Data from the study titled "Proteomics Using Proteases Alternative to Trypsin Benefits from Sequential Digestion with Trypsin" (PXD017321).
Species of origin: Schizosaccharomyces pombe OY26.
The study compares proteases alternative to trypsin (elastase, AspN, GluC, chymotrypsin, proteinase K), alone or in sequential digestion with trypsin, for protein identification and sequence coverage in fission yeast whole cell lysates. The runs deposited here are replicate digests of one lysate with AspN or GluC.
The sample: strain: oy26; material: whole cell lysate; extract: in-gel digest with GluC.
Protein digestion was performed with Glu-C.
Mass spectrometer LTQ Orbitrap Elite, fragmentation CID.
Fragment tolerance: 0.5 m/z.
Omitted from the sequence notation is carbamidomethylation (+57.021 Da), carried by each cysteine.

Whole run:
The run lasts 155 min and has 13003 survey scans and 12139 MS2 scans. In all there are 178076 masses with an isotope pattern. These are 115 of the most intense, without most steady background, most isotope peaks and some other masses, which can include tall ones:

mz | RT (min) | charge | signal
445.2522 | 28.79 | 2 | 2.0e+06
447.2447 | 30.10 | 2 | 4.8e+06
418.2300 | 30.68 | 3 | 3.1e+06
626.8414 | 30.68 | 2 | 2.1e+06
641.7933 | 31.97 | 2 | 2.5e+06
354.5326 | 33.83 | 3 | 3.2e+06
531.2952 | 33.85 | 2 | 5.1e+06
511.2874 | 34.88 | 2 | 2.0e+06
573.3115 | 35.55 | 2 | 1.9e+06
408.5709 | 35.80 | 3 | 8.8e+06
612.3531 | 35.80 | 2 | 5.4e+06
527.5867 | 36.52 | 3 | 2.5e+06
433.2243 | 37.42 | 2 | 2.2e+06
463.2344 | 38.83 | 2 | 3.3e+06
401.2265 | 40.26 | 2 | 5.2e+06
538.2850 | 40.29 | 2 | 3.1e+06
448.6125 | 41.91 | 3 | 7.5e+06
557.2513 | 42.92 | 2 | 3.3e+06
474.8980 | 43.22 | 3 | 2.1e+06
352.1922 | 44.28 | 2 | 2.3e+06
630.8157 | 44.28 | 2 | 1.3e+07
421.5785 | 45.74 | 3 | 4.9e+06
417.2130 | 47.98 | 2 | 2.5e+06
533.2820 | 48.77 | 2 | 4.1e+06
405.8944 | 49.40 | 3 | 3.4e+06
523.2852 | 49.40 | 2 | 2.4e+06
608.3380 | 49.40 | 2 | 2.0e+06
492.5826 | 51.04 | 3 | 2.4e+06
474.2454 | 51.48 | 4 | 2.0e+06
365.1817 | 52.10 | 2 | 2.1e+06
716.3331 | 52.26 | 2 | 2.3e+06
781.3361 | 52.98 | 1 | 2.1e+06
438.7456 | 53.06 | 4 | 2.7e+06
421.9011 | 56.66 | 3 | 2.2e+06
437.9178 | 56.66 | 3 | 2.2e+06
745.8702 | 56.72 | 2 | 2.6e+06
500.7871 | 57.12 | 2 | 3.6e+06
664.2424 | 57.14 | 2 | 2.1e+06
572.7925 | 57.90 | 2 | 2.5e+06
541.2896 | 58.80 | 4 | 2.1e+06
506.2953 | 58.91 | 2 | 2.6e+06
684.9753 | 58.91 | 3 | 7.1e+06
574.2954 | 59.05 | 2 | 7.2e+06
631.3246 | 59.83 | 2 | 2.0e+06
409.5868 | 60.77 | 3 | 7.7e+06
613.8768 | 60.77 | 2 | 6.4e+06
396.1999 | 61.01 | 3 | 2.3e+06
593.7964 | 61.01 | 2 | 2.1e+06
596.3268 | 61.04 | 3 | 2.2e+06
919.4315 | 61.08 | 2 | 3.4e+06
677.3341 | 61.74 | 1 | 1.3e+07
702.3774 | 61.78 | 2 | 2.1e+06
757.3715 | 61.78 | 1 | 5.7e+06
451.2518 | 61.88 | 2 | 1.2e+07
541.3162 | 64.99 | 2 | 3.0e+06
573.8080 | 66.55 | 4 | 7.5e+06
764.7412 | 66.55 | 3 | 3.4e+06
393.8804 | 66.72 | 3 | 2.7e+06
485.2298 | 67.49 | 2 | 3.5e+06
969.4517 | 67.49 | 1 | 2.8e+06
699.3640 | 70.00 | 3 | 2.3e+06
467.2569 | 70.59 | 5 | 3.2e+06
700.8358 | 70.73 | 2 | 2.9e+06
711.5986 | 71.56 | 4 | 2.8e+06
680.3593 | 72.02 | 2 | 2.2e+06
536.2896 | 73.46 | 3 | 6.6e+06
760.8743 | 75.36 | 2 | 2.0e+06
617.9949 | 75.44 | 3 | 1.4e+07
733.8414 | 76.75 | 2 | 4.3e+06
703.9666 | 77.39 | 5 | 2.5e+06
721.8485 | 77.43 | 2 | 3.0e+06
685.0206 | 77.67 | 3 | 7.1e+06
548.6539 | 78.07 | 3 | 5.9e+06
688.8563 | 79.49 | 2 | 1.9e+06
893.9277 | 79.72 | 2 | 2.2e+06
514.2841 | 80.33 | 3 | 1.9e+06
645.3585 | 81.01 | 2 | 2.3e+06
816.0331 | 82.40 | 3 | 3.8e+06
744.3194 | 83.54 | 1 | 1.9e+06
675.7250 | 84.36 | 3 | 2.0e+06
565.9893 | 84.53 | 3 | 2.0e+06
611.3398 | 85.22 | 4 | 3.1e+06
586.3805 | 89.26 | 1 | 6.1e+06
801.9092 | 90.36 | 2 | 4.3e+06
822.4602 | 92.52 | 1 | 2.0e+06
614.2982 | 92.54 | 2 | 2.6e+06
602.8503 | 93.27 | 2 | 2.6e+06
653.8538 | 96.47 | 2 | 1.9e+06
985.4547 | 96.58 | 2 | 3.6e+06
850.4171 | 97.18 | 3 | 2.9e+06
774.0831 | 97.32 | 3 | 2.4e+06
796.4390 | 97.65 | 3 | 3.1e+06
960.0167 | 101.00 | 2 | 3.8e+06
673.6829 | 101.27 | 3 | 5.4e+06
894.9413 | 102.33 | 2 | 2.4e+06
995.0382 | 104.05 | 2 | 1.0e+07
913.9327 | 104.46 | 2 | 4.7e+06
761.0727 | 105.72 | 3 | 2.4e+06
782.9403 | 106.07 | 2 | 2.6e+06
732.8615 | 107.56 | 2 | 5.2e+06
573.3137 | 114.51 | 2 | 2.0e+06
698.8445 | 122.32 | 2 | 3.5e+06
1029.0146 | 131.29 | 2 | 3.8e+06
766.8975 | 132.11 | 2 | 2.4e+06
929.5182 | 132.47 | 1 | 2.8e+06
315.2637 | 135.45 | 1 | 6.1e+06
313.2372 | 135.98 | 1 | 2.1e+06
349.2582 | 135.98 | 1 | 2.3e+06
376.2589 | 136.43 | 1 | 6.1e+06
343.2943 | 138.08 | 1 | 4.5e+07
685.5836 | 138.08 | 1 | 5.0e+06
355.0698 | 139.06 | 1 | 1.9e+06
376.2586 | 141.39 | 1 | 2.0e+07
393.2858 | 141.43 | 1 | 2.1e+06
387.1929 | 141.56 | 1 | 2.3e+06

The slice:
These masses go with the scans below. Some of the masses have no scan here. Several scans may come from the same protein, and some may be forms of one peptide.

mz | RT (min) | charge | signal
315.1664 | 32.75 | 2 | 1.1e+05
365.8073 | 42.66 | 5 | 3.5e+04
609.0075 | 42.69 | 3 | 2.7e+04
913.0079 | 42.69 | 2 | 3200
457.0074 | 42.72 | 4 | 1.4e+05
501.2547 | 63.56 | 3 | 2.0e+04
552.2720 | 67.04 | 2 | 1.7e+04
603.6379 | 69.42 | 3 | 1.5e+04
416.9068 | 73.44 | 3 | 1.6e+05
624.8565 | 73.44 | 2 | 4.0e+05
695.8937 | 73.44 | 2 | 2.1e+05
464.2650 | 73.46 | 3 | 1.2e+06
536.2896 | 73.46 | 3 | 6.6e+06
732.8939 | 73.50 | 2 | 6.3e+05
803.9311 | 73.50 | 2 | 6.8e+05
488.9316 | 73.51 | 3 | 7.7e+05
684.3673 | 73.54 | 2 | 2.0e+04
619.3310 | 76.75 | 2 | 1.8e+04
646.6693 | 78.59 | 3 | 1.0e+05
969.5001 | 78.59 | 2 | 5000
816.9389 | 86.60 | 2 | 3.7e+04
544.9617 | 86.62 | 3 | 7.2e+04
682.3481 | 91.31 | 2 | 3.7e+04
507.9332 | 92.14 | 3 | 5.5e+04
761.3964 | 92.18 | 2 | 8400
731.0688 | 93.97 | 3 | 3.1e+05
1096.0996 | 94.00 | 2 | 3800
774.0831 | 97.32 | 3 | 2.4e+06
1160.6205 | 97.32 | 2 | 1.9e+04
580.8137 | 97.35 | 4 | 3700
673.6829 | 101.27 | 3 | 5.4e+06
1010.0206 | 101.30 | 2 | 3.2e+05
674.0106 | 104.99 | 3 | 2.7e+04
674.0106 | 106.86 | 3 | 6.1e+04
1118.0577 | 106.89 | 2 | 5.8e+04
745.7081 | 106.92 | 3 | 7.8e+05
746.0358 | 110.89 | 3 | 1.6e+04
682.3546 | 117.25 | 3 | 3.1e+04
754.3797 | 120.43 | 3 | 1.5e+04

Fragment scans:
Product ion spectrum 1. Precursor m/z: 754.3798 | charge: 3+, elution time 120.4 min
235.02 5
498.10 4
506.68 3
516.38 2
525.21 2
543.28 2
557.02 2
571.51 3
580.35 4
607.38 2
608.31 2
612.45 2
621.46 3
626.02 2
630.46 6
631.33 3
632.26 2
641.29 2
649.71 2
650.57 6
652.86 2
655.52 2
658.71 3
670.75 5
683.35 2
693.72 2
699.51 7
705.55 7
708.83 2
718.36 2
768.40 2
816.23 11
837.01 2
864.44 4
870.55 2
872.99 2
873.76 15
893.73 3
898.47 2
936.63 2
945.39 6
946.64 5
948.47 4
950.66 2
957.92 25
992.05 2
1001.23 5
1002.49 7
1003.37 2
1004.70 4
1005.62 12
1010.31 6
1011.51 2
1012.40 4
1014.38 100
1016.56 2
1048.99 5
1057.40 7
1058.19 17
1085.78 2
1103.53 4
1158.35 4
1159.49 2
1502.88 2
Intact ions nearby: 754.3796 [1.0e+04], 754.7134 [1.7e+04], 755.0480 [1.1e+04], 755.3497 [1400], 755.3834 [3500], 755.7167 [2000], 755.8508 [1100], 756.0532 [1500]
Identified fragments: {"y2": 235.02, "y5-18": 498.10, "b4-18": 525.21, "b10(2+)": 630.46, "b11(2+)": 658.71, "b13(2+)": 816.23, "b14-18(2+)": 864.44, "b14(2+)": 873.76, "y8": 945.39, "b16-18(2+)": 948.47, "b16(2+)": 957.92, "y9": 1002.49, "y9 isotope": 1003.37, "b17(2+)": 1014.38, "b18(2+)": 1057.40, "y10": 1103.53, "b9": 1158.35, "b9 isotope": 1159.49, "b12": 1502.88}
Best hit: [+26.0157]-SEWNKLNLFTGWKDPALSE
Reliability: medium, 80%
Source protein: Phosphoglycerate mutase (gpm1, P36623), if the peptide is right

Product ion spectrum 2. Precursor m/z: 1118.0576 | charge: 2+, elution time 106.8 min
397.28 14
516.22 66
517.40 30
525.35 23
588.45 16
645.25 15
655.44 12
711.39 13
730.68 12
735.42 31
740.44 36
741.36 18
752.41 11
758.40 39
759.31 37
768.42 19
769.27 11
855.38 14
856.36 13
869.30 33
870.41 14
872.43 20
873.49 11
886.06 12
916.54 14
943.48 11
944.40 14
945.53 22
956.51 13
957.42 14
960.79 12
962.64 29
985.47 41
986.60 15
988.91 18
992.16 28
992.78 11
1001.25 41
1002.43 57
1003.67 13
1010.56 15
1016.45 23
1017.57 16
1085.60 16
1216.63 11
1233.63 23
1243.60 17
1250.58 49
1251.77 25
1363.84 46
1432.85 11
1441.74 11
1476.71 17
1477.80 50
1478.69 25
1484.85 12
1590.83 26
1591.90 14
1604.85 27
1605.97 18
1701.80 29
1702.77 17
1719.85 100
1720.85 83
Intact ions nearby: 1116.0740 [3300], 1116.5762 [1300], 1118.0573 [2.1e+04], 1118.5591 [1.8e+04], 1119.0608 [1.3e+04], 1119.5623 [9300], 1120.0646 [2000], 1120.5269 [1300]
Identified fragments: {"y5": 516.22, "y5 isotope": 517.40, "b5": 645.25, "b6-18": 740.44, "b6": 758.40, "b7-17": 855.38, "b7": 872.43, "b7 isotope": 873.49, "y8": 945.53, "b8": 985.47, "b8 isotope": 986.60, "b17(2+) or y17-18(2+)": 1001.25, "y9": 1002.43, "b10-17": 1216.63, "b10": 1233.63, "y11": 1250.58, "y11 isotope": 1251.77, "y12": 1363.84, "b12": 1476.71, "y13": 1477.80, "y13 isotope": 1478.69, "y14": 1590.83, "y14 isotope": 1591.90, "b13": 1604.85, "b13 isotope": 1605.97, "b14-18": 1701.80, "b14-18 isotope": 1702.77, "b14": 1719.85, "b14 isotope": 1720.85}
Best hit: SEWNKLNLFTGWKDPALSE
Reliability: high, 99%
Source protein: Phosphoglycerate mutase (gpm1, P36623)

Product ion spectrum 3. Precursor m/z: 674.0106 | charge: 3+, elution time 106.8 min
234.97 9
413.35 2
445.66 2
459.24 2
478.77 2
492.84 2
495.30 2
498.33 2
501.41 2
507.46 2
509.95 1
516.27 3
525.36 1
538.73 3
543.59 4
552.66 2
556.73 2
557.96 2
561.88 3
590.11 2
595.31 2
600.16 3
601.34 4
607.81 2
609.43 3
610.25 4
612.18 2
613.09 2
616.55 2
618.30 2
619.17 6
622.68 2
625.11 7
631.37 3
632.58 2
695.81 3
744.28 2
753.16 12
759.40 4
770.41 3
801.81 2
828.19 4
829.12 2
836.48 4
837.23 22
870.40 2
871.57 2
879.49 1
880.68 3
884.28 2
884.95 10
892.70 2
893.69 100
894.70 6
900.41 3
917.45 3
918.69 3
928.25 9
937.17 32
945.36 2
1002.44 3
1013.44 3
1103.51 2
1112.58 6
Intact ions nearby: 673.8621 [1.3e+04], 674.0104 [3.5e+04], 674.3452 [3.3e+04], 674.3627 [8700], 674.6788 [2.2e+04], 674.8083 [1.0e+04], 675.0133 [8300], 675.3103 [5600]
Compared with scan 2, the neutral mass is about 215.09 Da lighter. The peaks in common include that scan's y5, y8 and y9. Shifted by that mass: that scan's b8 to 770.41 (b6 here).
Identified fragments: {"y2": 234.97, "y5-18": 498.33, "y5": 516.27, "b12(2+)": 753.16, "y7": 759.40, "b6": 770.41, "b14(2+)": 837.23, "b15-17(2+) or b15-18(2+)": 884.95, "b15(2+)": 893.69, "b7-17": 900.41, "b16-18(2+)": 928.25, "b16(2+)": 937.17, "y8": 945.36, "y9": 1002.44, "y10": 1103.51}
Best hit: WN[+0.9840]KLNLFTGWKDPALSE
Reliability: medium, 70%
Runners-up: WNKLN[+0.9840]LFTGWKDPALSE - very low, 25%
Source protein: Phosphoglycerate mutase (gpm1, P36623)

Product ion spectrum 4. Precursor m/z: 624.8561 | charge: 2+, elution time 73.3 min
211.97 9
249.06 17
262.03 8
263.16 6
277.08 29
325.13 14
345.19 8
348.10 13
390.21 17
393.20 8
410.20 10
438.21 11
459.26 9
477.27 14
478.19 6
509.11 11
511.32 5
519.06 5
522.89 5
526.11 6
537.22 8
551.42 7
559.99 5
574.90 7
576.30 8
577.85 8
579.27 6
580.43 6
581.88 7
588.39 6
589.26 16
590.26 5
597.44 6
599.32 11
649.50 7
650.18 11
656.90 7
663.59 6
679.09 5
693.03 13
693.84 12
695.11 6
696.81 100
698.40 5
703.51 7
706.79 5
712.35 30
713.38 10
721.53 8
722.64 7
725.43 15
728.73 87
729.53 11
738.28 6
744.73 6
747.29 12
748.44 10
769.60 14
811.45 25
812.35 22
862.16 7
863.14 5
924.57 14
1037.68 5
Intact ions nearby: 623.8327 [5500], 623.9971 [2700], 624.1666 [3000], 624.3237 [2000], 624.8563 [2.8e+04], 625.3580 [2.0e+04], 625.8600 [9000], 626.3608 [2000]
Identified fragments: {"b2": 211.97, "b3": 325.13, "a4": 410.20, "b4": 438.21, "b5": 537.22, "y10(2+)": 576.30, "y5": 599.32, "y6": 712.35, "y6 isotope": 713.38, "y7": 811.45, "y8": 924.57, "y9": 1037.68}
Best hit: PNLLVLTRHGE
Reliability: high, 99%
Source protein: Phosphoglycerate mutase (gpm1, P36623)

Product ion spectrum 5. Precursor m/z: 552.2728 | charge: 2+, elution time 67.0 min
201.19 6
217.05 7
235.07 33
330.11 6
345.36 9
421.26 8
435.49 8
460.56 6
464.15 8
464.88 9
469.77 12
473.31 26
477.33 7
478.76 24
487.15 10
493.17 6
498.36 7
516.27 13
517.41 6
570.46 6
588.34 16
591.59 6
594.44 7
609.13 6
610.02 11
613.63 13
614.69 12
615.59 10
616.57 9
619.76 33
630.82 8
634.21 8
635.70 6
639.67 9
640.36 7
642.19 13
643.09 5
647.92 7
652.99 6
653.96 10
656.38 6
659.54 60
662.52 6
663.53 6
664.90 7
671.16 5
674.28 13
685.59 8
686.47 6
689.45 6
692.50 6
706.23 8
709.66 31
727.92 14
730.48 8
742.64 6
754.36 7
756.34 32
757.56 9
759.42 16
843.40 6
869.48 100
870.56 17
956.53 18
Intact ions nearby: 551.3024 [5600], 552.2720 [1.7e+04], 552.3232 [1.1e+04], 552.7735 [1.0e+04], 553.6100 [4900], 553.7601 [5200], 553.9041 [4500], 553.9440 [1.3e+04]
Against scan 2, the neutral mass is about 1131.57 Da lighter. The peaks in common include scan 2's y5. Shifted by that mass: that scan's b13 to 473.31 (b4 here), b14 to 588.34 (b5 here).
Identified fragments: {"y2-18": 217.05, "y2": 235.07, "y3-18": 330.11, "b4": 473.31, "b9(2+)": 478.76, "y5-18": 498.36, "y5": 516.27, "y5 isotope": 517.41, "b5": 588.34, "b7": 756.34, "y7": 759.42, "b8": 869.48, "b8 isotope": 870.56, "b9": 956.53}
Best hit: TGWKDPALSE
Reliability: high, 99%
Source protein: Phosphoglycerate mutase (gpm1, P36623)

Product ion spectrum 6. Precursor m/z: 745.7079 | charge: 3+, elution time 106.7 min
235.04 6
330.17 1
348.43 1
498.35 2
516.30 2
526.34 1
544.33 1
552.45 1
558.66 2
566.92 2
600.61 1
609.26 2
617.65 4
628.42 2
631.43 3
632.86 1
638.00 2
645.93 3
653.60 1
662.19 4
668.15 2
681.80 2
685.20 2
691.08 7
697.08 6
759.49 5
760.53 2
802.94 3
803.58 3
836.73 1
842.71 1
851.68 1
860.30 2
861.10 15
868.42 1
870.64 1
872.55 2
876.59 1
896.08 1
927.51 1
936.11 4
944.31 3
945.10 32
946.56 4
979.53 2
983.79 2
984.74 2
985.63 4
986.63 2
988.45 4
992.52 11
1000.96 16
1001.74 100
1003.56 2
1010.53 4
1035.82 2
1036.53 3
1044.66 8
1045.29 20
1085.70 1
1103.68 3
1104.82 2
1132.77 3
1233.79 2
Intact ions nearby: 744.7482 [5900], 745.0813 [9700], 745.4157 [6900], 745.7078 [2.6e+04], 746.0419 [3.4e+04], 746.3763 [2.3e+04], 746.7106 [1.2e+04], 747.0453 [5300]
Compared with scan 5, this peptide measures about 1131.57 Da heavier. Recurring here: scan 5's y5 and y7. Moved by the same mass, divided by the ion's charge: that scan's b9(2+) to 1044.66 (b18(2+) here).
Identified fragments: {"y5": 516.30, "b9(2+)": 566.92, "y6": 631.43, "b11(2+)": 645.93, "y7": 759.49, "y7 isotope": 760.53, "b13(2+)": 802.94, "b8": 985.63, "b8 isotope": 986.63, "b17(2+) or y17-18(2+)": 1000.96, "b18(2+)": 1044.66, "y10": 1103.68, "y10 isotope": 1104.82, "b9": 1132.77}
Best hit: SEWNKLNLFTGWKDPALSE
Reliability: high, 99%
Source protein: Phosphoglycerate mutase (gpm1, P36623)

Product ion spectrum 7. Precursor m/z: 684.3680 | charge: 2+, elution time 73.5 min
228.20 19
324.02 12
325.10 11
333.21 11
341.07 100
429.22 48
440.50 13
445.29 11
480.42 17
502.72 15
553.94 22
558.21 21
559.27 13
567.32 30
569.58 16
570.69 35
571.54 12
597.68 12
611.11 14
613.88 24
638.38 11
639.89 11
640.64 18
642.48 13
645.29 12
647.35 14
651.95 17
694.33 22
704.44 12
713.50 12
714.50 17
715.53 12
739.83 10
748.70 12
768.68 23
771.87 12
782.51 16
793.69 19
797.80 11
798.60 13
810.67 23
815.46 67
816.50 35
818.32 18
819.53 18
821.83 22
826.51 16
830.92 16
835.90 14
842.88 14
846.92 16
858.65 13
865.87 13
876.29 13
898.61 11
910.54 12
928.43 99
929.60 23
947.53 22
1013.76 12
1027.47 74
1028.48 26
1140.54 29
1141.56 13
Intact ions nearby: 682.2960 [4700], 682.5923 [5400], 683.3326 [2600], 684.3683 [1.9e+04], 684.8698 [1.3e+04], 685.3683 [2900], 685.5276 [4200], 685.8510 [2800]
Identified fragments: {"b2": 228.20, "b3": 341.07, "y5": 558.21, "y10(2+)": 570.69, "a7": 782.51, "y7": 815.46, "y7 isotope": 816.50, "y8": 928.43, "b8": 947.53, "y9": 1027.47, "y9 isotope": 1028.48, "y10": 1140.54, "y10 isotope": 1141.56}
Best hit: NLLVLTRHGESE
Reliability: high, 99%
Source protein: Phosphoglycerate mutase (gpm1, P36623)

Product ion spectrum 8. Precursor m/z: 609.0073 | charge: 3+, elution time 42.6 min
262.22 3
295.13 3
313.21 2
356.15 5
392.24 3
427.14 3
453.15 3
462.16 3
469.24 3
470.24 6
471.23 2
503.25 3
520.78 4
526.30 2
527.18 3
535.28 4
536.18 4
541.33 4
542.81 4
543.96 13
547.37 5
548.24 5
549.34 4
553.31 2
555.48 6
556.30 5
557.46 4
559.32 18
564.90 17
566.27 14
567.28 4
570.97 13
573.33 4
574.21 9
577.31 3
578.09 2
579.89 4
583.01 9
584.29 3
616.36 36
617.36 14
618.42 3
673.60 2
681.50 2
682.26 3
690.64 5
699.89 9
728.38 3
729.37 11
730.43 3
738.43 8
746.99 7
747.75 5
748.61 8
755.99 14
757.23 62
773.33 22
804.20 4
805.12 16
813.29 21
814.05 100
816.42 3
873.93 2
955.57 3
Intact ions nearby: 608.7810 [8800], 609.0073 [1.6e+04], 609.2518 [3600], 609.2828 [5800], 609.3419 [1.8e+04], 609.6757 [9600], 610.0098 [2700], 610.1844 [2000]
Identified fragments: {"b3": 313.21, "b5": 427.14, "b15(3+)": 564.90, "y11(2+) or b13-18(2+)": 699.89, "y12(2+)": 728.38, "y13(2+)": 757.23, "b14(2+)": 773.33, "y14(2+)": 813.29}
Best hit: AKLGGERLKSRGYKFD
Reliability: high, 99%
Source protein: Phosphoglycerate mutase (gpm1, P36623)

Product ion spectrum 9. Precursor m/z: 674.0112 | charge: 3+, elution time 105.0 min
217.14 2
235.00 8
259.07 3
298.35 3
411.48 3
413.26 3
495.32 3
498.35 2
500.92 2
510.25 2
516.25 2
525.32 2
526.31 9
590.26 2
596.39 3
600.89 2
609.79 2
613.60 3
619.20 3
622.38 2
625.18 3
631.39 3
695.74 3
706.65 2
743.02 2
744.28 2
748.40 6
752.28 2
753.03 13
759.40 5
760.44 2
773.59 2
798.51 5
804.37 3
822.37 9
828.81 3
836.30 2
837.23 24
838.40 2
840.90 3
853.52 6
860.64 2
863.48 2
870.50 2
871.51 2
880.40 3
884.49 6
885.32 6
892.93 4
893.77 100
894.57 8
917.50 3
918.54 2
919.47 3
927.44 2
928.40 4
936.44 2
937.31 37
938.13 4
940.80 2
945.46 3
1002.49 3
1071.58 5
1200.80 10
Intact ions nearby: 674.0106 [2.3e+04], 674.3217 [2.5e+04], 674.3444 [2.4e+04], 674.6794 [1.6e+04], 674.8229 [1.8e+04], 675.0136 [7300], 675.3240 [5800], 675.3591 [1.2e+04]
Compared with scan 2, this peptide measures about 215.09 Da lighter. Recurring here: that scan's y5, y8 and y9.
Identified fragments: {"y2": 235.00, "b3-17": 413.26, "y5-18": 498.35, "y5": 516.25, "b4-18": 525.32, "b4-17": 526.31, "b12(2+)": 753.03, "y7": 759.40, "y7 isotope": 760.44, "b14(2+)": 837.23, "b15(2+)": 893.77, "b16(2+)": 937.31, "y8": 945.46, "y9": 1002.49}
Best hit: WN[+0.9840]KLNLFTGWKDPALSE
Reliability: low, 55%
Runners-up: WNKLN[+0.9840]LFTGWKDPALSE - very low, 35%
Source protein: Phosphoglycerate mutase (gpm1, P36623)

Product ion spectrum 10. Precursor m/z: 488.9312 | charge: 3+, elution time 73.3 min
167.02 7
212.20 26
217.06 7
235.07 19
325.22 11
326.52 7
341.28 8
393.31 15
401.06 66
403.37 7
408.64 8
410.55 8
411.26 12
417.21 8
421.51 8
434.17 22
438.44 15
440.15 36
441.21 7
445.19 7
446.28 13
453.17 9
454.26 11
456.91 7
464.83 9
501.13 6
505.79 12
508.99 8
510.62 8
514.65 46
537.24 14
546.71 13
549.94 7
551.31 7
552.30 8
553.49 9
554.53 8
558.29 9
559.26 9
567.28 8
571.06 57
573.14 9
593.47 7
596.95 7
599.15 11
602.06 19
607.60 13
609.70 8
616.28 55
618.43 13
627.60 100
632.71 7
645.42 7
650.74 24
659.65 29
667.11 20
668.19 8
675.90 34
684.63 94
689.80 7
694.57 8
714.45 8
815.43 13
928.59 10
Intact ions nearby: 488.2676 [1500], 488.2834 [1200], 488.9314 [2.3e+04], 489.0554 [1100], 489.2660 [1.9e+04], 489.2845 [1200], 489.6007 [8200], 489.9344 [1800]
Compared with scan 7, this peptide measures about 97.05 Da heavier. The two peak together, so the shorter may have broken off the longer in the ion source. Recurring here: that scan's y5, y7, y8 and y10(2+). Moved by the same mass: scan 7's b2 to 325.22 (b3 here), b3 to 438.44 (b4 here).
Identified fragments: {"b2": 212.20, "y2-18": 217.06, "y2": 235.07, "b3": 325.22, "b11(3+)": 411.26, "b4": 438.44, "b12(3+)": 440.15, "b8(2+)": 454.26, "y8(2+)": 464.83, "y9(2+)": 514.65, "b5": 537.24, "b10(2+)": 551.31, "y5": 558.29, "y10(2+)": 571.06, "b11(2+)": 616.28, "y11(2+)": 627.60, "b12(2+)": 659.65, "y12(2+)": 684.63, "y6": 714.45, "y7": 815.43, "y8": 928.59}
Best hit: PNLLVLTRHGESE
Reliability: high, 99%
Source protein: Phosphoglycerate mutase (gpm1, P36623)

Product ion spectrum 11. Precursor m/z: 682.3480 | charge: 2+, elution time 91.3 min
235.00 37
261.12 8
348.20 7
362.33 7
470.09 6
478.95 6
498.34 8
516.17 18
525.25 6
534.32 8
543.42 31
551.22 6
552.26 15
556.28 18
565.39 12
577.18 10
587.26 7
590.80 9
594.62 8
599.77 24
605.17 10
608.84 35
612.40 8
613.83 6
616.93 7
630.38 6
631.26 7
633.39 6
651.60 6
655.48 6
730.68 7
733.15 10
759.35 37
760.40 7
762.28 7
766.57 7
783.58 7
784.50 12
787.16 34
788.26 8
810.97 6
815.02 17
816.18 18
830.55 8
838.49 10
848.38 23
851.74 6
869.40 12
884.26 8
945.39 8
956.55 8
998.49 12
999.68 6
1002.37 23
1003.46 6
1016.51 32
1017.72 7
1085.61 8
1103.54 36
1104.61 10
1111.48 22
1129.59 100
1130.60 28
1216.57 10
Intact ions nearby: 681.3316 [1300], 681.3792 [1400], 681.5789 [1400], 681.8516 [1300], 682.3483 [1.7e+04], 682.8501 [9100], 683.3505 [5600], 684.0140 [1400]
Relative to scan 5, the neutral mass is about 260.15 Da heavier. Recurring here: scan 5's y2, y5 and y7. Moved by the same mass, divided by the ion's charge: scan 5's b5 to 848.38 (b7 here), b7 to 1016.51 (b9 here), b8 to 1129.59 (b10 here), b9 to 1216.57 (b11 here), b9(2+) to 608.84 (b11(2+) here).
Identified fragments: {"y2": 235.00, "b2": 261.12, "y3": 348.20, "y5": 516.17, "y10-18(2+)": 543.42, "y10(2+)": 552.26, "b10(2+)": 565.39, "a5": 577.18, "b5-18": 587.26, "b5": 605.17, "b11(2+)": 608.84, "y6": 631.26, "y7": 759.35, "y7 isotope": 760.40, "b7": 848.38, "y8 or b8": 945.39, "b9-18": 998.49, "b9-18 isotope": 999.68, "y9": 1002.37, "y9 isotope": 1003.46, "b9": 1016.51, "y10-18": 1085.61, "y10": 1103.54, "y10 isotope": 1104.61, "b10-18": 1111.48, "b10": 1129.59, "b10 isotope": 1130.60, "b11": 1216.57}
Best hit: LFTGWKDPALSE
Reliability: high, 99%
Source protein: Phosphoglycerate mutase (gpm1, P36623)

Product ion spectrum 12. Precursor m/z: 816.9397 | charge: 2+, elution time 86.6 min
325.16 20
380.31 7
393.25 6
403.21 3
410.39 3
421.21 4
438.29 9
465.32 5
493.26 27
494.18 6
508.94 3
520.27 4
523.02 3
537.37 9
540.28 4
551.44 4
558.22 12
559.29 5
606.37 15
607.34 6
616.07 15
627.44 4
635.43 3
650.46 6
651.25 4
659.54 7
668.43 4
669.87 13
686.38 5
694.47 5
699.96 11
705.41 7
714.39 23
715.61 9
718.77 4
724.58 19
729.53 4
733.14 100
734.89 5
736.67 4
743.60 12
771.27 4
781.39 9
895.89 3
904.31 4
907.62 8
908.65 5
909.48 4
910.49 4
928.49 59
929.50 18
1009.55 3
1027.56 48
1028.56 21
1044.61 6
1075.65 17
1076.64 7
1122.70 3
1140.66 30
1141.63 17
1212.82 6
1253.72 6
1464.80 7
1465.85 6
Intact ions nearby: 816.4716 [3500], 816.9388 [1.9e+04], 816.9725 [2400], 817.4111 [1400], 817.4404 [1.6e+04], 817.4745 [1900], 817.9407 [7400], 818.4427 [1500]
Relative to scan 10, the neutral mass is about 168.09 Da heavier. The peaks in common include scan 10's y5, y6, y8 and y11(2+). Moved by the same mass, divided by the ion's charge: that scan's b2 to 380.31 (b4 here), b3 to 493.26 (b5 here), b4 to 606.37 (b6 here), b5 to 705.41 (b7 here), b11(2+) to 699.96 (b13(2+) here).
Identified fragments: {"b4": 380.31, "y4-18": 403.21, "y4": 421.21, "a5": 465.32, "b5": 493.26, "b5 isotope": 494.18, "y5-18": 540.28, "y5": 558.22, "y5 isotope": 559.29, "b6": 606.37, "b6 isotope": 607.34, "y11(2+)": 627.44, "b13(2+)": 699.96, "b7": 705.41, "y6": 714.39, "y13(2+)": 733.14, "b14(2+)": 743.60, "y8-18": 910.49, "y8": 928.49, "y8 isotope": 929.50, "y9-18": 1009.55, "y9": 1027.56, "y9 isotope": 1028.56, "b10": 1075.65, "b10 isotope": 1076.64, "y10-18": 1122.70, "y10": 1140.66, "y10 isotope": 1141.63, "b11": 1212.82, "y11": 1253.72, "y13": 1464.80, "y13 isotope": 1465.85}
Best hit: [+26.0157]-AAPNLLVLTRHGESE
Reliability: fairly high, 85%
Source protein: Phosphoglycerate mutase (gpm1, P36623)

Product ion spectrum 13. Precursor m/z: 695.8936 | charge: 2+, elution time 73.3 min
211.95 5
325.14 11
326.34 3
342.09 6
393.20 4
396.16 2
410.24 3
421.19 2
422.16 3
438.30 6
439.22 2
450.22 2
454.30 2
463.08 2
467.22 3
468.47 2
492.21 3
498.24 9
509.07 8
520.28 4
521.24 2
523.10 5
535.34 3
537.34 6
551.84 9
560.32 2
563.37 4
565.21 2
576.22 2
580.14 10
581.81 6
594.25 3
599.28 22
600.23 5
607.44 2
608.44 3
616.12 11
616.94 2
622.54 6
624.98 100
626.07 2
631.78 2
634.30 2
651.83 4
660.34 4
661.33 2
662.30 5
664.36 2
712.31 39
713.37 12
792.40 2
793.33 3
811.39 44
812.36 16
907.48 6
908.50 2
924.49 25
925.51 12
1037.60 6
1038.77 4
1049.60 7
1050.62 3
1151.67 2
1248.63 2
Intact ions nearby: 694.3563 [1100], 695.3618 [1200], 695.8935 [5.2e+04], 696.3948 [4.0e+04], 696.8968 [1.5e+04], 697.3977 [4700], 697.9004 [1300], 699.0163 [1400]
Compared with scan 4, this peptide measures about 142.08 Da heavier. The two peak together, so the shorter may have broken off the longer in the ion source. The peaks in common include scan 4's y5, y6, y7, y8 and y9. Moved by the same mass: that scan's b3 to 467.22 (b5 here), b4 to 580.14 (b6 here).
Identified fragments: {"y3-17": 325.14, "y3": 342.09, "b5-17": 450.22, "b5": 467.22, "y4": 498.24, "b6-17": 563.37, "b6": 580.14, "y5": 599.28, "y5 isotope": 600.23, "y11(2+)": 624.98, "y12(2+)": 660.34, "b7-17": 662.30, "y6": 712.31, "y6 isotope": 713.37, "b8": 792.40, "y7-18": 793.33, "y7": 811.39, "y7 isotope": 812.36, "y8-17": 907.48, "y8-17 isotope": 908.50, "y8": 924.49, "y8 isotope": 925.51, "y9": 1037.60, "y9 isotope": 1038.77, "b10": 1049.60, "b10 isotope": 1050.62, "y10": 1151.67}
Best hit: AAPNLLVLTRHGE
Reliability: high, 99%
Source protein: Phosphoglycerate mutase (gpm1, P36623)

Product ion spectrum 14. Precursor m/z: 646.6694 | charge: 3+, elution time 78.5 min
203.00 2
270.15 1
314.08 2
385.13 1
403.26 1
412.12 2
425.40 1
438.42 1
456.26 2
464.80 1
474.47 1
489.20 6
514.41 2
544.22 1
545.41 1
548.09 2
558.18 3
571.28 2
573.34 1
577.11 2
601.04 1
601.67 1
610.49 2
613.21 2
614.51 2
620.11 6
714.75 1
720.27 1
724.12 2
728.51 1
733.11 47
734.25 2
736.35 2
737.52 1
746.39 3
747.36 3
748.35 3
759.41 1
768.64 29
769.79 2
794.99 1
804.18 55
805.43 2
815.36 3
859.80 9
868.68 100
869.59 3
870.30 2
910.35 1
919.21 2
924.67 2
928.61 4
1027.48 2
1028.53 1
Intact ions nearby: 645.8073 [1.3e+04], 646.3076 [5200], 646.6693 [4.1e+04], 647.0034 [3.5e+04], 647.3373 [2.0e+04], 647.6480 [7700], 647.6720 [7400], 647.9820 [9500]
Relative to scan 10, the neutral mass is about 473.21 Da heavier. Recurring here: that scan's y5, y7 and y9(2+).
Identified fragments: {"y9(2+)": 514.41, "y5": 558.18, "y13(2+)": 733.11, "y14(2+)": 768.64, "y15(2+)": 804.18, "y7": 815.36, "y16-18(2+) or y16-17(2+)": 859.80, "y16(2+)": 868.68, "y9": 1027.48, "y9 isotope": 1028.53}
Best hit: TTEAAPNLLVLTRHGESE
Reliability: high, 99%
Source protein: Phosphoglycerate mutase (gpm1, P36623)

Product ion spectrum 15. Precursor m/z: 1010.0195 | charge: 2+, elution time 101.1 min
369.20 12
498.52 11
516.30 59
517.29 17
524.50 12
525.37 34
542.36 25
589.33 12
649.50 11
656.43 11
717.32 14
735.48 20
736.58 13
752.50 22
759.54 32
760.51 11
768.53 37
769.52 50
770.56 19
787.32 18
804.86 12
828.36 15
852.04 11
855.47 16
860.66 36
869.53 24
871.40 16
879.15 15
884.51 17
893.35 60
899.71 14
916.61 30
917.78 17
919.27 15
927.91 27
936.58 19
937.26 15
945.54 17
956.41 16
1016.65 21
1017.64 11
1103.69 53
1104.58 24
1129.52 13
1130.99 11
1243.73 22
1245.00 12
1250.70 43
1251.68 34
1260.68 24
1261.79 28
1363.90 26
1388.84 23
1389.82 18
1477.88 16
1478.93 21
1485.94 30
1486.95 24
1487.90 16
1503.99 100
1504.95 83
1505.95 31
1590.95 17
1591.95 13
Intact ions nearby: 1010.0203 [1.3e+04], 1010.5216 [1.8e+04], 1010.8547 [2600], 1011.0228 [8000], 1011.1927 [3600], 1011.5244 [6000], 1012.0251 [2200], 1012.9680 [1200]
Against scan 2, this peptide measures about 216.08 Da lighter. The peaks in common include scan 2's y5, y8, y11, y12, y13 and y14. Moved by the same mass: scan 2's b6 to 542.36 (b4 here), b7 to 656.43 (b5 here), b8 to 769.52 (b6 here), b12 to 1260.68 (b10 here), b13 to 1388.84 (b11 here).
Identified fragments: {"y5": 516.30, "y5 isotope": 517.29, "b4-18": 524.50, "b4-17": 525.37, "b4": 542.36, "b5": 656.43, "b6-17": 752.50, "y7": 759.54, "y7 isotope": 760.51, "b6": 769.52, "b6 isotope": 770.56, "b15(2+)": 893.35, "b7-17": 899.71, "b7": 916.61, "b7 isotope": 917.78, "y8": 945.54, "y10": 1103.69, "y10 isotope": 1104.58, "b10-17": 1243.73, "y11": 1250.70, "y11 isotope": 1251.68, "b10": 1260.68, "y12": 1363.90, "b11": 1388.84, "b11 isotope": 1389.82, "y13": 1477.88, "b12-18": 1485.94, "b12-18 isotope": 1486.95, "b12": 1503.99, "b12 isotope": 1504.95, "y14": 1590.95, "y14 isotope": 1591.95}
Best hit: WNKLNLFTGWKDPALSE
Reliability: high, 99%
Source protein: Phosphoglycerate mutase (gpm1, P36623)

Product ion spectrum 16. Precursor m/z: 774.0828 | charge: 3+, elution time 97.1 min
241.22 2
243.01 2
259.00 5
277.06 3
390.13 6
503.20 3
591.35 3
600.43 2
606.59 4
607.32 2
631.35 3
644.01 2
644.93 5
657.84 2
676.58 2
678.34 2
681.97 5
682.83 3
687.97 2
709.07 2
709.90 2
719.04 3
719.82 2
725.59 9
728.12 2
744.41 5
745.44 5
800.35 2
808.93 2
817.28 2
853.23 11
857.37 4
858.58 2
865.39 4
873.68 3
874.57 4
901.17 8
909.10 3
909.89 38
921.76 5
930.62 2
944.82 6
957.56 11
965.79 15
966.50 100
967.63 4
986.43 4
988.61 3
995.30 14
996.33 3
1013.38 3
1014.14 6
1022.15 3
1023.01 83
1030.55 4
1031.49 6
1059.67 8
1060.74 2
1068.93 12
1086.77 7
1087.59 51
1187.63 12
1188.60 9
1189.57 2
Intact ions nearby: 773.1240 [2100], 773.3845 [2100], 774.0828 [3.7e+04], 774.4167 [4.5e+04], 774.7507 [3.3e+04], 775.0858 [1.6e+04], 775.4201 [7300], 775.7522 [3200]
Identified fragments: {"y2-18": 259.00, "y2": 277.06, "y3": 390.13, "y4": 503.20, "b6": 591.35, "y10(2+)": 631.35, "b13(2+)": 709.07, "y6": 744.41, "b15(2+)": 853.23, "y14(2+)": 865.39, "y15(2+)": 901.17, "b16(2+)": 909.89, "b17(2+)": 966.50, "b9": 988.61, "y17(2+)": 995.30, "b18(2+)": 1023.01, "y18(2+)": 1068.93, "b19(2+)": 1087.59, "b11": 1187.63, "b11 isotope": 1188.60}
Best hit: IAFTSALQRAQKTCQIILEE
Reliability: high, 99%
Source protein: Phosphoglycerate mutase (gpm1, P36623)

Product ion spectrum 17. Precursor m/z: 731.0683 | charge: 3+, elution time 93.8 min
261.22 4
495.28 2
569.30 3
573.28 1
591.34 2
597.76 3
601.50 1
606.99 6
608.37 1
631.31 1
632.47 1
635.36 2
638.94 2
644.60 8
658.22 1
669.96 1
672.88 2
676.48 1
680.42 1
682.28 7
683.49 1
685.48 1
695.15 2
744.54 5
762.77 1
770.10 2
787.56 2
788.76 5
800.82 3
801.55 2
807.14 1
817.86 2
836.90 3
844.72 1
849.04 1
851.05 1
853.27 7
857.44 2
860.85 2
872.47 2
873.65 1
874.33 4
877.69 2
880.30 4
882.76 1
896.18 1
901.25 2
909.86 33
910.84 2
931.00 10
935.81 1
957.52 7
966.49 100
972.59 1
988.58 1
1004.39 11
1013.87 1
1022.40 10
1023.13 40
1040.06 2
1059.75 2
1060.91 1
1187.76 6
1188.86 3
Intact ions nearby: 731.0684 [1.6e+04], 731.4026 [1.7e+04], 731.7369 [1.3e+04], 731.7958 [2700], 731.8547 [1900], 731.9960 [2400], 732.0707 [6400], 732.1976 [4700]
Against scan 16, the neutral mass is about 129.04 Da lighter. The peaks in common include scan 16's b11, b15(2+), b16(2+) and b17(2+). Moved by the same mass, divided by the ion's charge: that scan's y3 to 261.22 (y2 here), y17(2+) to 931.00 (y16(2+) here).
Identified fragments: {"y2": 261.22, "y12(2+)": 744.54, "b15(2+)": 853.27, "y15(2+)": 880.30, "b16(2+)": 909.86, "y16(2+)": 931.00, "b17(2+)": 966.49, "y17(2+) or y8": 1004.39, "b18(2+)": 1022.40, "b11": 1187.76, "b11 isotope": 1188.86}
Best hit: IAFTSALQRAQKTCQIILE
Reliability: high, 99%
Source protein: Phosphoglycerate mutase (gpm1, P36623)

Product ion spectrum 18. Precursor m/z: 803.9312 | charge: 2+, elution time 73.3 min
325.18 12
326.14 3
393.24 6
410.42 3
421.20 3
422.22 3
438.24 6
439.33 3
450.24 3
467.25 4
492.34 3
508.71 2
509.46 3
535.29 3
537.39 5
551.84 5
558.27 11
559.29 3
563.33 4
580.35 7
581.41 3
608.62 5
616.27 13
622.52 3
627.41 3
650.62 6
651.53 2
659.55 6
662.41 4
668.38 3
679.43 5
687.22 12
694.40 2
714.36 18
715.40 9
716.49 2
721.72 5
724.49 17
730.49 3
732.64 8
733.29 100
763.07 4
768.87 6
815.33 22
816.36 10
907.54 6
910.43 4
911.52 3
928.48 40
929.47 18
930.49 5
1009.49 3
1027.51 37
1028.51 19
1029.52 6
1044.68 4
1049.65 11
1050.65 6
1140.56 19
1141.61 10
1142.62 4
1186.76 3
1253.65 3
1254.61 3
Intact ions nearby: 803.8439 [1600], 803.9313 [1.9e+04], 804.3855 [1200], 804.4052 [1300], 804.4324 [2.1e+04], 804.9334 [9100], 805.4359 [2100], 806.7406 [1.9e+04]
Against scan 12, this peptide measures about 26.02 Da lighter. Recurring here: that scan's y5, y6, y8, y9, y10, y11, y11(2+) and y13(2+). Shifted by that mass: scan 12's b5 to 467.25, b6 to 580.35, b7 to 679.43, b10 to 1049.65, b11 to 1186.76.
Identified fragments: {"y4": 421.20, "b5-17": 450.24, "b5": 467.25, "y5": 558.27, "y5 isotope": 559.29, "b6-17": 563.33, "b6": 580.35, "b6 isotope": 581.41, "y11(2+)": 627.41, "b7-17": 662.41, "b7": 679.43, "y6": 714.36, "y6 isotope": 715.40, "y13(2+)": 733.29, "y7": 815.33, "y7 isotope": 816.36, "y8-18": 910.43, "y8": 928.48, "y8 isotope": 929.47, "y9-18": 1009.49, "y9": 1027.51, "y9 isotope": 1028.51, "b10": 1049.65, "b10 isotope": 1050.65, "y10": 1140.56, "y10 isotope": 1141.61, "b11": 1186.76, "y11": 1253.65}
Best hit: AAPNLLVLTRHGESE
Reliability: high, 99%
Source protein: Phosphoglycerate mutase (gpm1, P36623)

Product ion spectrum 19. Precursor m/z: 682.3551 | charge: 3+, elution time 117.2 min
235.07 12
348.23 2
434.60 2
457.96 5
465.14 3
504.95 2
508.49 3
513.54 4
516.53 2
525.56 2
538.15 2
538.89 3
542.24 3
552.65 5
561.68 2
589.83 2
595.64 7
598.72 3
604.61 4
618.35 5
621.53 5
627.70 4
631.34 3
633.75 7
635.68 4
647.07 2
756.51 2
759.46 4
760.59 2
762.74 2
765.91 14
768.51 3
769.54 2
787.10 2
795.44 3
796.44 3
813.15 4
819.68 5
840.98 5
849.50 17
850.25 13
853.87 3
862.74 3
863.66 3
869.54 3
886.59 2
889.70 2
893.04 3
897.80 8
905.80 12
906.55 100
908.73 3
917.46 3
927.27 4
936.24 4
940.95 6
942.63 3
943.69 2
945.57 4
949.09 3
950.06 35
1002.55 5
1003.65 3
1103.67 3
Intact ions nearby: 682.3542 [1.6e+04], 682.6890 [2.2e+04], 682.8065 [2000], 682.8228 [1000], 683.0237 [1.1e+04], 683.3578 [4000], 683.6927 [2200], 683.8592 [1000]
Compared with scan 15, the neutral mass is about 26.02 Da heavier. The peaks in common include that scan's y7, y8 and y10. Shifted by that mass: that scan's b6 to 795.44, b7 to 942.63.
Identified fragments: {"y2": 235.07, "y3": 348.23, "y6": 631.34, "y7": 759.46, "y7 isotope": 760.59, "b6": 795.44, "b14(2+)": 849.50, "b15(2+)": 905.80, "b7": 942.63, "b7 isotope": 943.69, "y8": 945.57, "y9": 1002.55, "y9 isotope": 1003.65, "y10": 1103.67}
Best hit: [+26.0157]-WNKLNLFTGWKDPALSE
Reliability: medium, 75%
Source protein: Phosphoglycerate mutase (gpm1, P36623), if the peptide is right

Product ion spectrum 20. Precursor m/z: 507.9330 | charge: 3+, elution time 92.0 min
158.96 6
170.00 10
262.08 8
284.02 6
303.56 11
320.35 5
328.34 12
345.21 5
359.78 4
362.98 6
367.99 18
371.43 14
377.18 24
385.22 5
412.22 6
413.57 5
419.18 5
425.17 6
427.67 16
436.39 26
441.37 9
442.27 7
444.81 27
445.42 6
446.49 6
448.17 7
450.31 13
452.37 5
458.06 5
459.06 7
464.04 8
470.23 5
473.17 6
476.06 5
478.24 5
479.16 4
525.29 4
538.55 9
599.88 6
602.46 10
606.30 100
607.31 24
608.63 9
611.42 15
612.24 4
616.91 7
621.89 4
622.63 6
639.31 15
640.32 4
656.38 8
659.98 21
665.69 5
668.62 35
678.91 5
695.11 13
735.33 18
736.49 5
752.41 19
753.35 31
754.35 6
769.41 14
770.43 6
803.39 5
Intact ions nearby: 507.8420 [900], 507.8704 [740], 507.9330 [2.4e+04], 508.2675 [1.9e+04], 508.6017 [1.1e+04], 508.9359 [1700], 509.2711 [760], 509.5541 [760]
Against scan 15, this peptide measures about 497.25 Da lighter. Recurring here: that scan's b5 and b6. Shifted by that mass: that scan's y7 to 262.08 (y2 here), y8 to 448.17 (y3 here), y10 to 606.30 (y5 here), y11 to 753.35 (y6 here).
Identified fragments: {"y2": 262.08, "y5(2+)": 303.56, "y6(2+)": 377.18, "b6(2+)": 385.22, "b3-17": 412.22, "y3": 448.17, "b4-17": 525.29, "y10-18(2+)": 602.46, "y5": 606.30, "y5 isotope": 607.31, "y10(2+)": 611.42, "b5-17": 639.31, "b5-17 isotope": 640.32, "b5": 656.38, "y11(2+)": 668.62, "b11(2+)": 695.11, "y6": 753.35, "y6 isotope": 754.35, "b6": 769.41, "b6 isotope": 770.43}
Best hit: WNKLNLFTGWKD
Reliability: high, 99%
Source protein: Phosphoglycerate mutase (gpm1, P36623)

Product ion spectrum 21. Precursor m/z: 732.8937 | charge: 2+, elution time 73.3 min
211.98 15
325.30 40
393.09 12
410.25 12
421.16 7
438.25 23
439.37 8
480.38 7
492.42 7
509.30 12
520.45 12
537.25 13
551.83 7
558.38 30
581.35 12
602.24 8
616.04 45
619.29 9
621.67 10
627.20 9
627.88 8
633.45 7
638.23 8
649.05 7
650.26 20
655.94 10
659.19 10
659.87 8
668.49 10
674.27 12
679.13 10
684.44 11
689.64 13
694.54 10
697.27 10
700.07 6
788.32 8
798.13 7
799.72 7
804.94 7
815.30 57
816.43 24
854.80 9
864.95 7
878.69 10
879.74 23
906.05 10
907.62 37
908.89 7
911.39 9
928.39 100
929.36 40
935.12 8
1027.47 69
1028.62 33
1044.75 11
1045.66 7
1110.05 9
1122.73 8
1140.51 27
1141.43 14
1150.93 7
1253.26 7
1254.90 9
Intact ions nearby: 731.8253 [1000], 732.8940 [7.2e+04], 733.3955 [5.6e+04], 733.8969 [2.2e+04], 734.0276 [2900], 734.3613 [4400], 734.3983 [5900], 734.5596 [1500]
The same neutral mass as scan 10, at another charge and at about the same time. Recurring here: scan 10's b3, b4, b5, b11(2+), y7, y8, y11(2+) and y12(2+).
Identified fragments: {"b2": 211.98, "b3": 325.30, "a4": 410.25, "b4": 438.25, "b4 isotope": 439.37, "a5": 509.30, "b5": 537.25, "b11(2+)": 616.04, "y11(2+)": 627.20, "b6-17": 633.45, "y12(2+)": 684.44, "y6-17": 697.27, "y7": 815.30, "y7 isotope": 816.43, "b8": 907.62, "y8-17": 911.39, "y8": 928.39, "y8 isotope": 929.36, "y9": 1027.47, "y9 isotope": 1028.62, "y10": 1140.51, "y10 isotope": 1141.43}
Best hit: PNLLVLTRHGESE
Reliability: high, 99%
Source protein: Phosphoglycerate mutase (gpm1, P36623)

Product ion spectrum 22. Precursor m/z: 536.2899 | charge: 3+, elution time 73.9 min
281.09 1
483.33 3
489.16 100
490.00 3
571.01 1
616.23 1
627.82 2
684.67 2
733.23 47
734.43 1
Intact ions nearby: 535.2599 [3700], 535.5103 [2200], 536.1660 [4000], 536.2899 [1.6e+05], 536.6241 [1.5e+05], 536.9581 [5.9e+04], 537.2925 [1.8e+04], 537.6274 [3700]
Identified fragments: {"y13(3+)": 489.16, "y11(2+)": 627.82, "y13(2+)": 733.23}
Best hit: AAPNLLVLTRHGESE
Reliability: fairly high, 90%
Source protein: Phosphoglycerate mutase (gpm1, P36623)

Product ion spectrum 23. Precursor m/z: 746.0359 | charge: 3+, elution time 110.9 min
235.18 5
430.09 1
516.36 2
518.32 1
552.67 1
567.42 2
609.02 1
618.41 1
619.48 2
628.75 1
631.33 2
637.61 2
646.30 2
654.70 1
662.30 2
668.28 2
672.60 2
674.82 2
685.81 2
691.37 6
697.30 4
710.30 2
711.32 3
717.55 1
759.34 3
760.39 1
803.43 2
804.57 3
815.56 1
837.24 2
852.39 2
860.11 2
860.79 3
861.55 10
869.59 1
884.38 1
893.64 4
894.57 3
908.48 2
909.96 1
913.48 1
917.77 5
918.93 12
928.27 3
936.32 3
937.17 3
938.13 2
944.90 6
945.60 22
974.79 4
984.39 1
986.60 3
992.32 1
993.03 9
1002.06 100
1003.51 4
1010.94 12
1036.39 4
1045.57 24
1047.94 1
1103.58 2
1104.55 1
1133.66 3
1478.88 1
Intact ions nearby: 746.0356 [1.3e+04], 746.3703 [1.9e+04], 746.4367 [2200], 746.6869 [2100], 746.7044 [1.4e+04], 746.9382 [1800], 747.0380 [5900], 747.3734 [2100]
Against scan 6, the neutral mass is about 0.98 Da heavier. Recurring here: scan 6's b13(2+), y6 and y10.
Identified fragments: {"y2": 235.18, "b9(2+)": 567.42, "y6": 631.33, "b11-18(2+)": 637.61, "b13(2+)": 803.43, "y16(2+)": 917.77, "b16(2+)": 944.90, "y8": 945.60, "b8": 986.60, "y17(2+)": 1010.94, "y10": 1103.58, "y10 isotope": 1104.55, "b9": 1133.66}
Best hit: SEWN[+0.9840]KLNLFTGWKDPALSE
Reliability: fairly high, 85%
Runners-up: SEWNKLN[+0.9840]LFTGWKDPALSE - very low, 10%
Source protein: Phosphoglycerate mutase (gpm1, P36623)

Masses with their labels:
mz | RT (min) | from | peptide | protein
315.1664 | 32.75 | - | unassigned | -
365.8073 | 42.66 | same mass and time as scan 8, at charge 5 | AKLGGERLKSRGYKFD | gpm1
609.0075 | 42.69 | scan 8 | AKLGGERLKSRGYKFD | gpm1
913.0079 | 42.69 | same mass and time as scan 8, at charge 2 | AKLGGERLKSRGYKFD | gpm1
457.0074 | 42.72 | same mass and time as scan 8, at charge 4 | AKLGGERLKSRGYKFD | gpm1
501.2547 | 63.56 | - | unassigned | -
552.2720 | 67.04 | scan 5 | TGWKDPALSE | gpm1
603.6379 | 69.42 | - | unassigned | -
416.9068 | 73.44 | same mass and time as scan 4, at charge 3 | PNLLVLTRHGE | gpm1
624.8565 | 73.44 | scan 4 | PNLLVLTRHGE | gpm1
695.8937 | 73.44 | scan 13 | AAPNLLVLTRHGE | gpm1
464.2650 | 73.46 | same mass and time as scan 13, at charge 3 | AAPNLLVLTRHGE | gpm1
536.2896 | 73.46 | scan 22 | AAPNLLVLTRHGESE | gpm1
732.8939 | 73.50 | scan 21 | PNLLVLTRHGESE | gpm1
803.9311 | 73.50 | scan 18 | AAPNLLVLTRHGESE | gpm1
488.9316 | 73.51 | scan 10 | PNLLVLTRHGESE | gpm1
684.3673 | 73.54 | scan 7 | NLLVLTRHGESE | gpm1
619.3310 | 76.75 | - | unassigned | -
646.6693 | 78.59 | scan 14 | TTEAAPNLLVLTRHGESE | gpm1
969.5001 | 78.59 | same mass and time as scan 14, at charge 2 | TTEAAPNLLVLTRHGESE | gpm1
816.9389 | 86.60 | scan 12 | [+26.0157]-AAPNLLVLTRHGESE | gpm1
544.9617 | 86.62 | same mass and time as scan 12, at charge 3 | [+26.0157]-AAPNLLVLTRHGESE | gpm1
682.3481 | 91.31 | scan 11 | LFTGWKDPALSE | gpm1
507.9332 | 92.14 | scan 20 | WNKLNLFTGWKD | gpm1
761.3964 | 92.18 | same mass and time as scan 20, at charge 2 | WNKLNLFTGWKD | gpm1
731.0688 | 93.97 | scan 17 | IAFTSALQRAQKTCQIILE | gpm1
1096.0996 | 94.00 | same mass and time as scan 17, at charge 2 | IAFTSALQRAQKTCQIILE | gpm1
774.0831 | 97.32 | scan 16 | IAFTSALQRAQKTCQIILEE | gpm1
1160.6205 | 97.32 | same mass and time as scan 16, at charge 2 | IAFTSALQRAQKTCQIILEE | gpm1
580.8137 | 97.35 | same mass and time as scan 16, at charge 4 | IAFTSALQRAQKTCQIILEE | gpm1
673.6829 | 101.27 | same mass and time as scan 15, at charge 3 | WNKLNLFTGWKDPALSE | gpm1
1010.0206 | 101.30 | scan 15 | WNKLNLFTGWKDPALSE | gpm1
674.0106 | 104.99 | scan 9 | WN[+0.9840]KLNLFTGWKDPALSE (site uncertain) | gpm1
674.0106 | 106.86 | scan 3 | WN[+0.9840]KLNLFTGWKDPALSE (site uncertain) | gpm1
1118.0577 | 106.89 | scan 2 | SEWNKLNLFTGWKDPALSE | gpm1
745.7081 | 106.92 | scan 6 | SEWNKLNLFTGWKDPALSE | gpm1
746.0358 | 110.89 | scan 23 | SEWN[+0.9840]KLNLFTGWKDPALSE (site uncertain) | gpm1
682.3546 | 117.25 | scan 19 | [+26.0157]-WNKLNLFTGWKDPALSE (uncertain) | gpm1, if the peptide is right
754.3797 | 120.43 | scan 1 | [+26.0157]-SEWNKLNLFTGWKDPALSE (uncertain) | gpm1, if the peptide is right

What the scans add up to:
- Scans 2, 3, 4, 5, 6, 7, 8, 9, 10, 11, 12, 13, 14, 15, 16, 17, 18, 20, 21, 22 and 23: 14 peptides of Phosphoglycerate mutase (gpm1, P36623). These scans cover residues 2-36 and 42-77 of its 211 residues. Scans 1 and 19 may belong here too.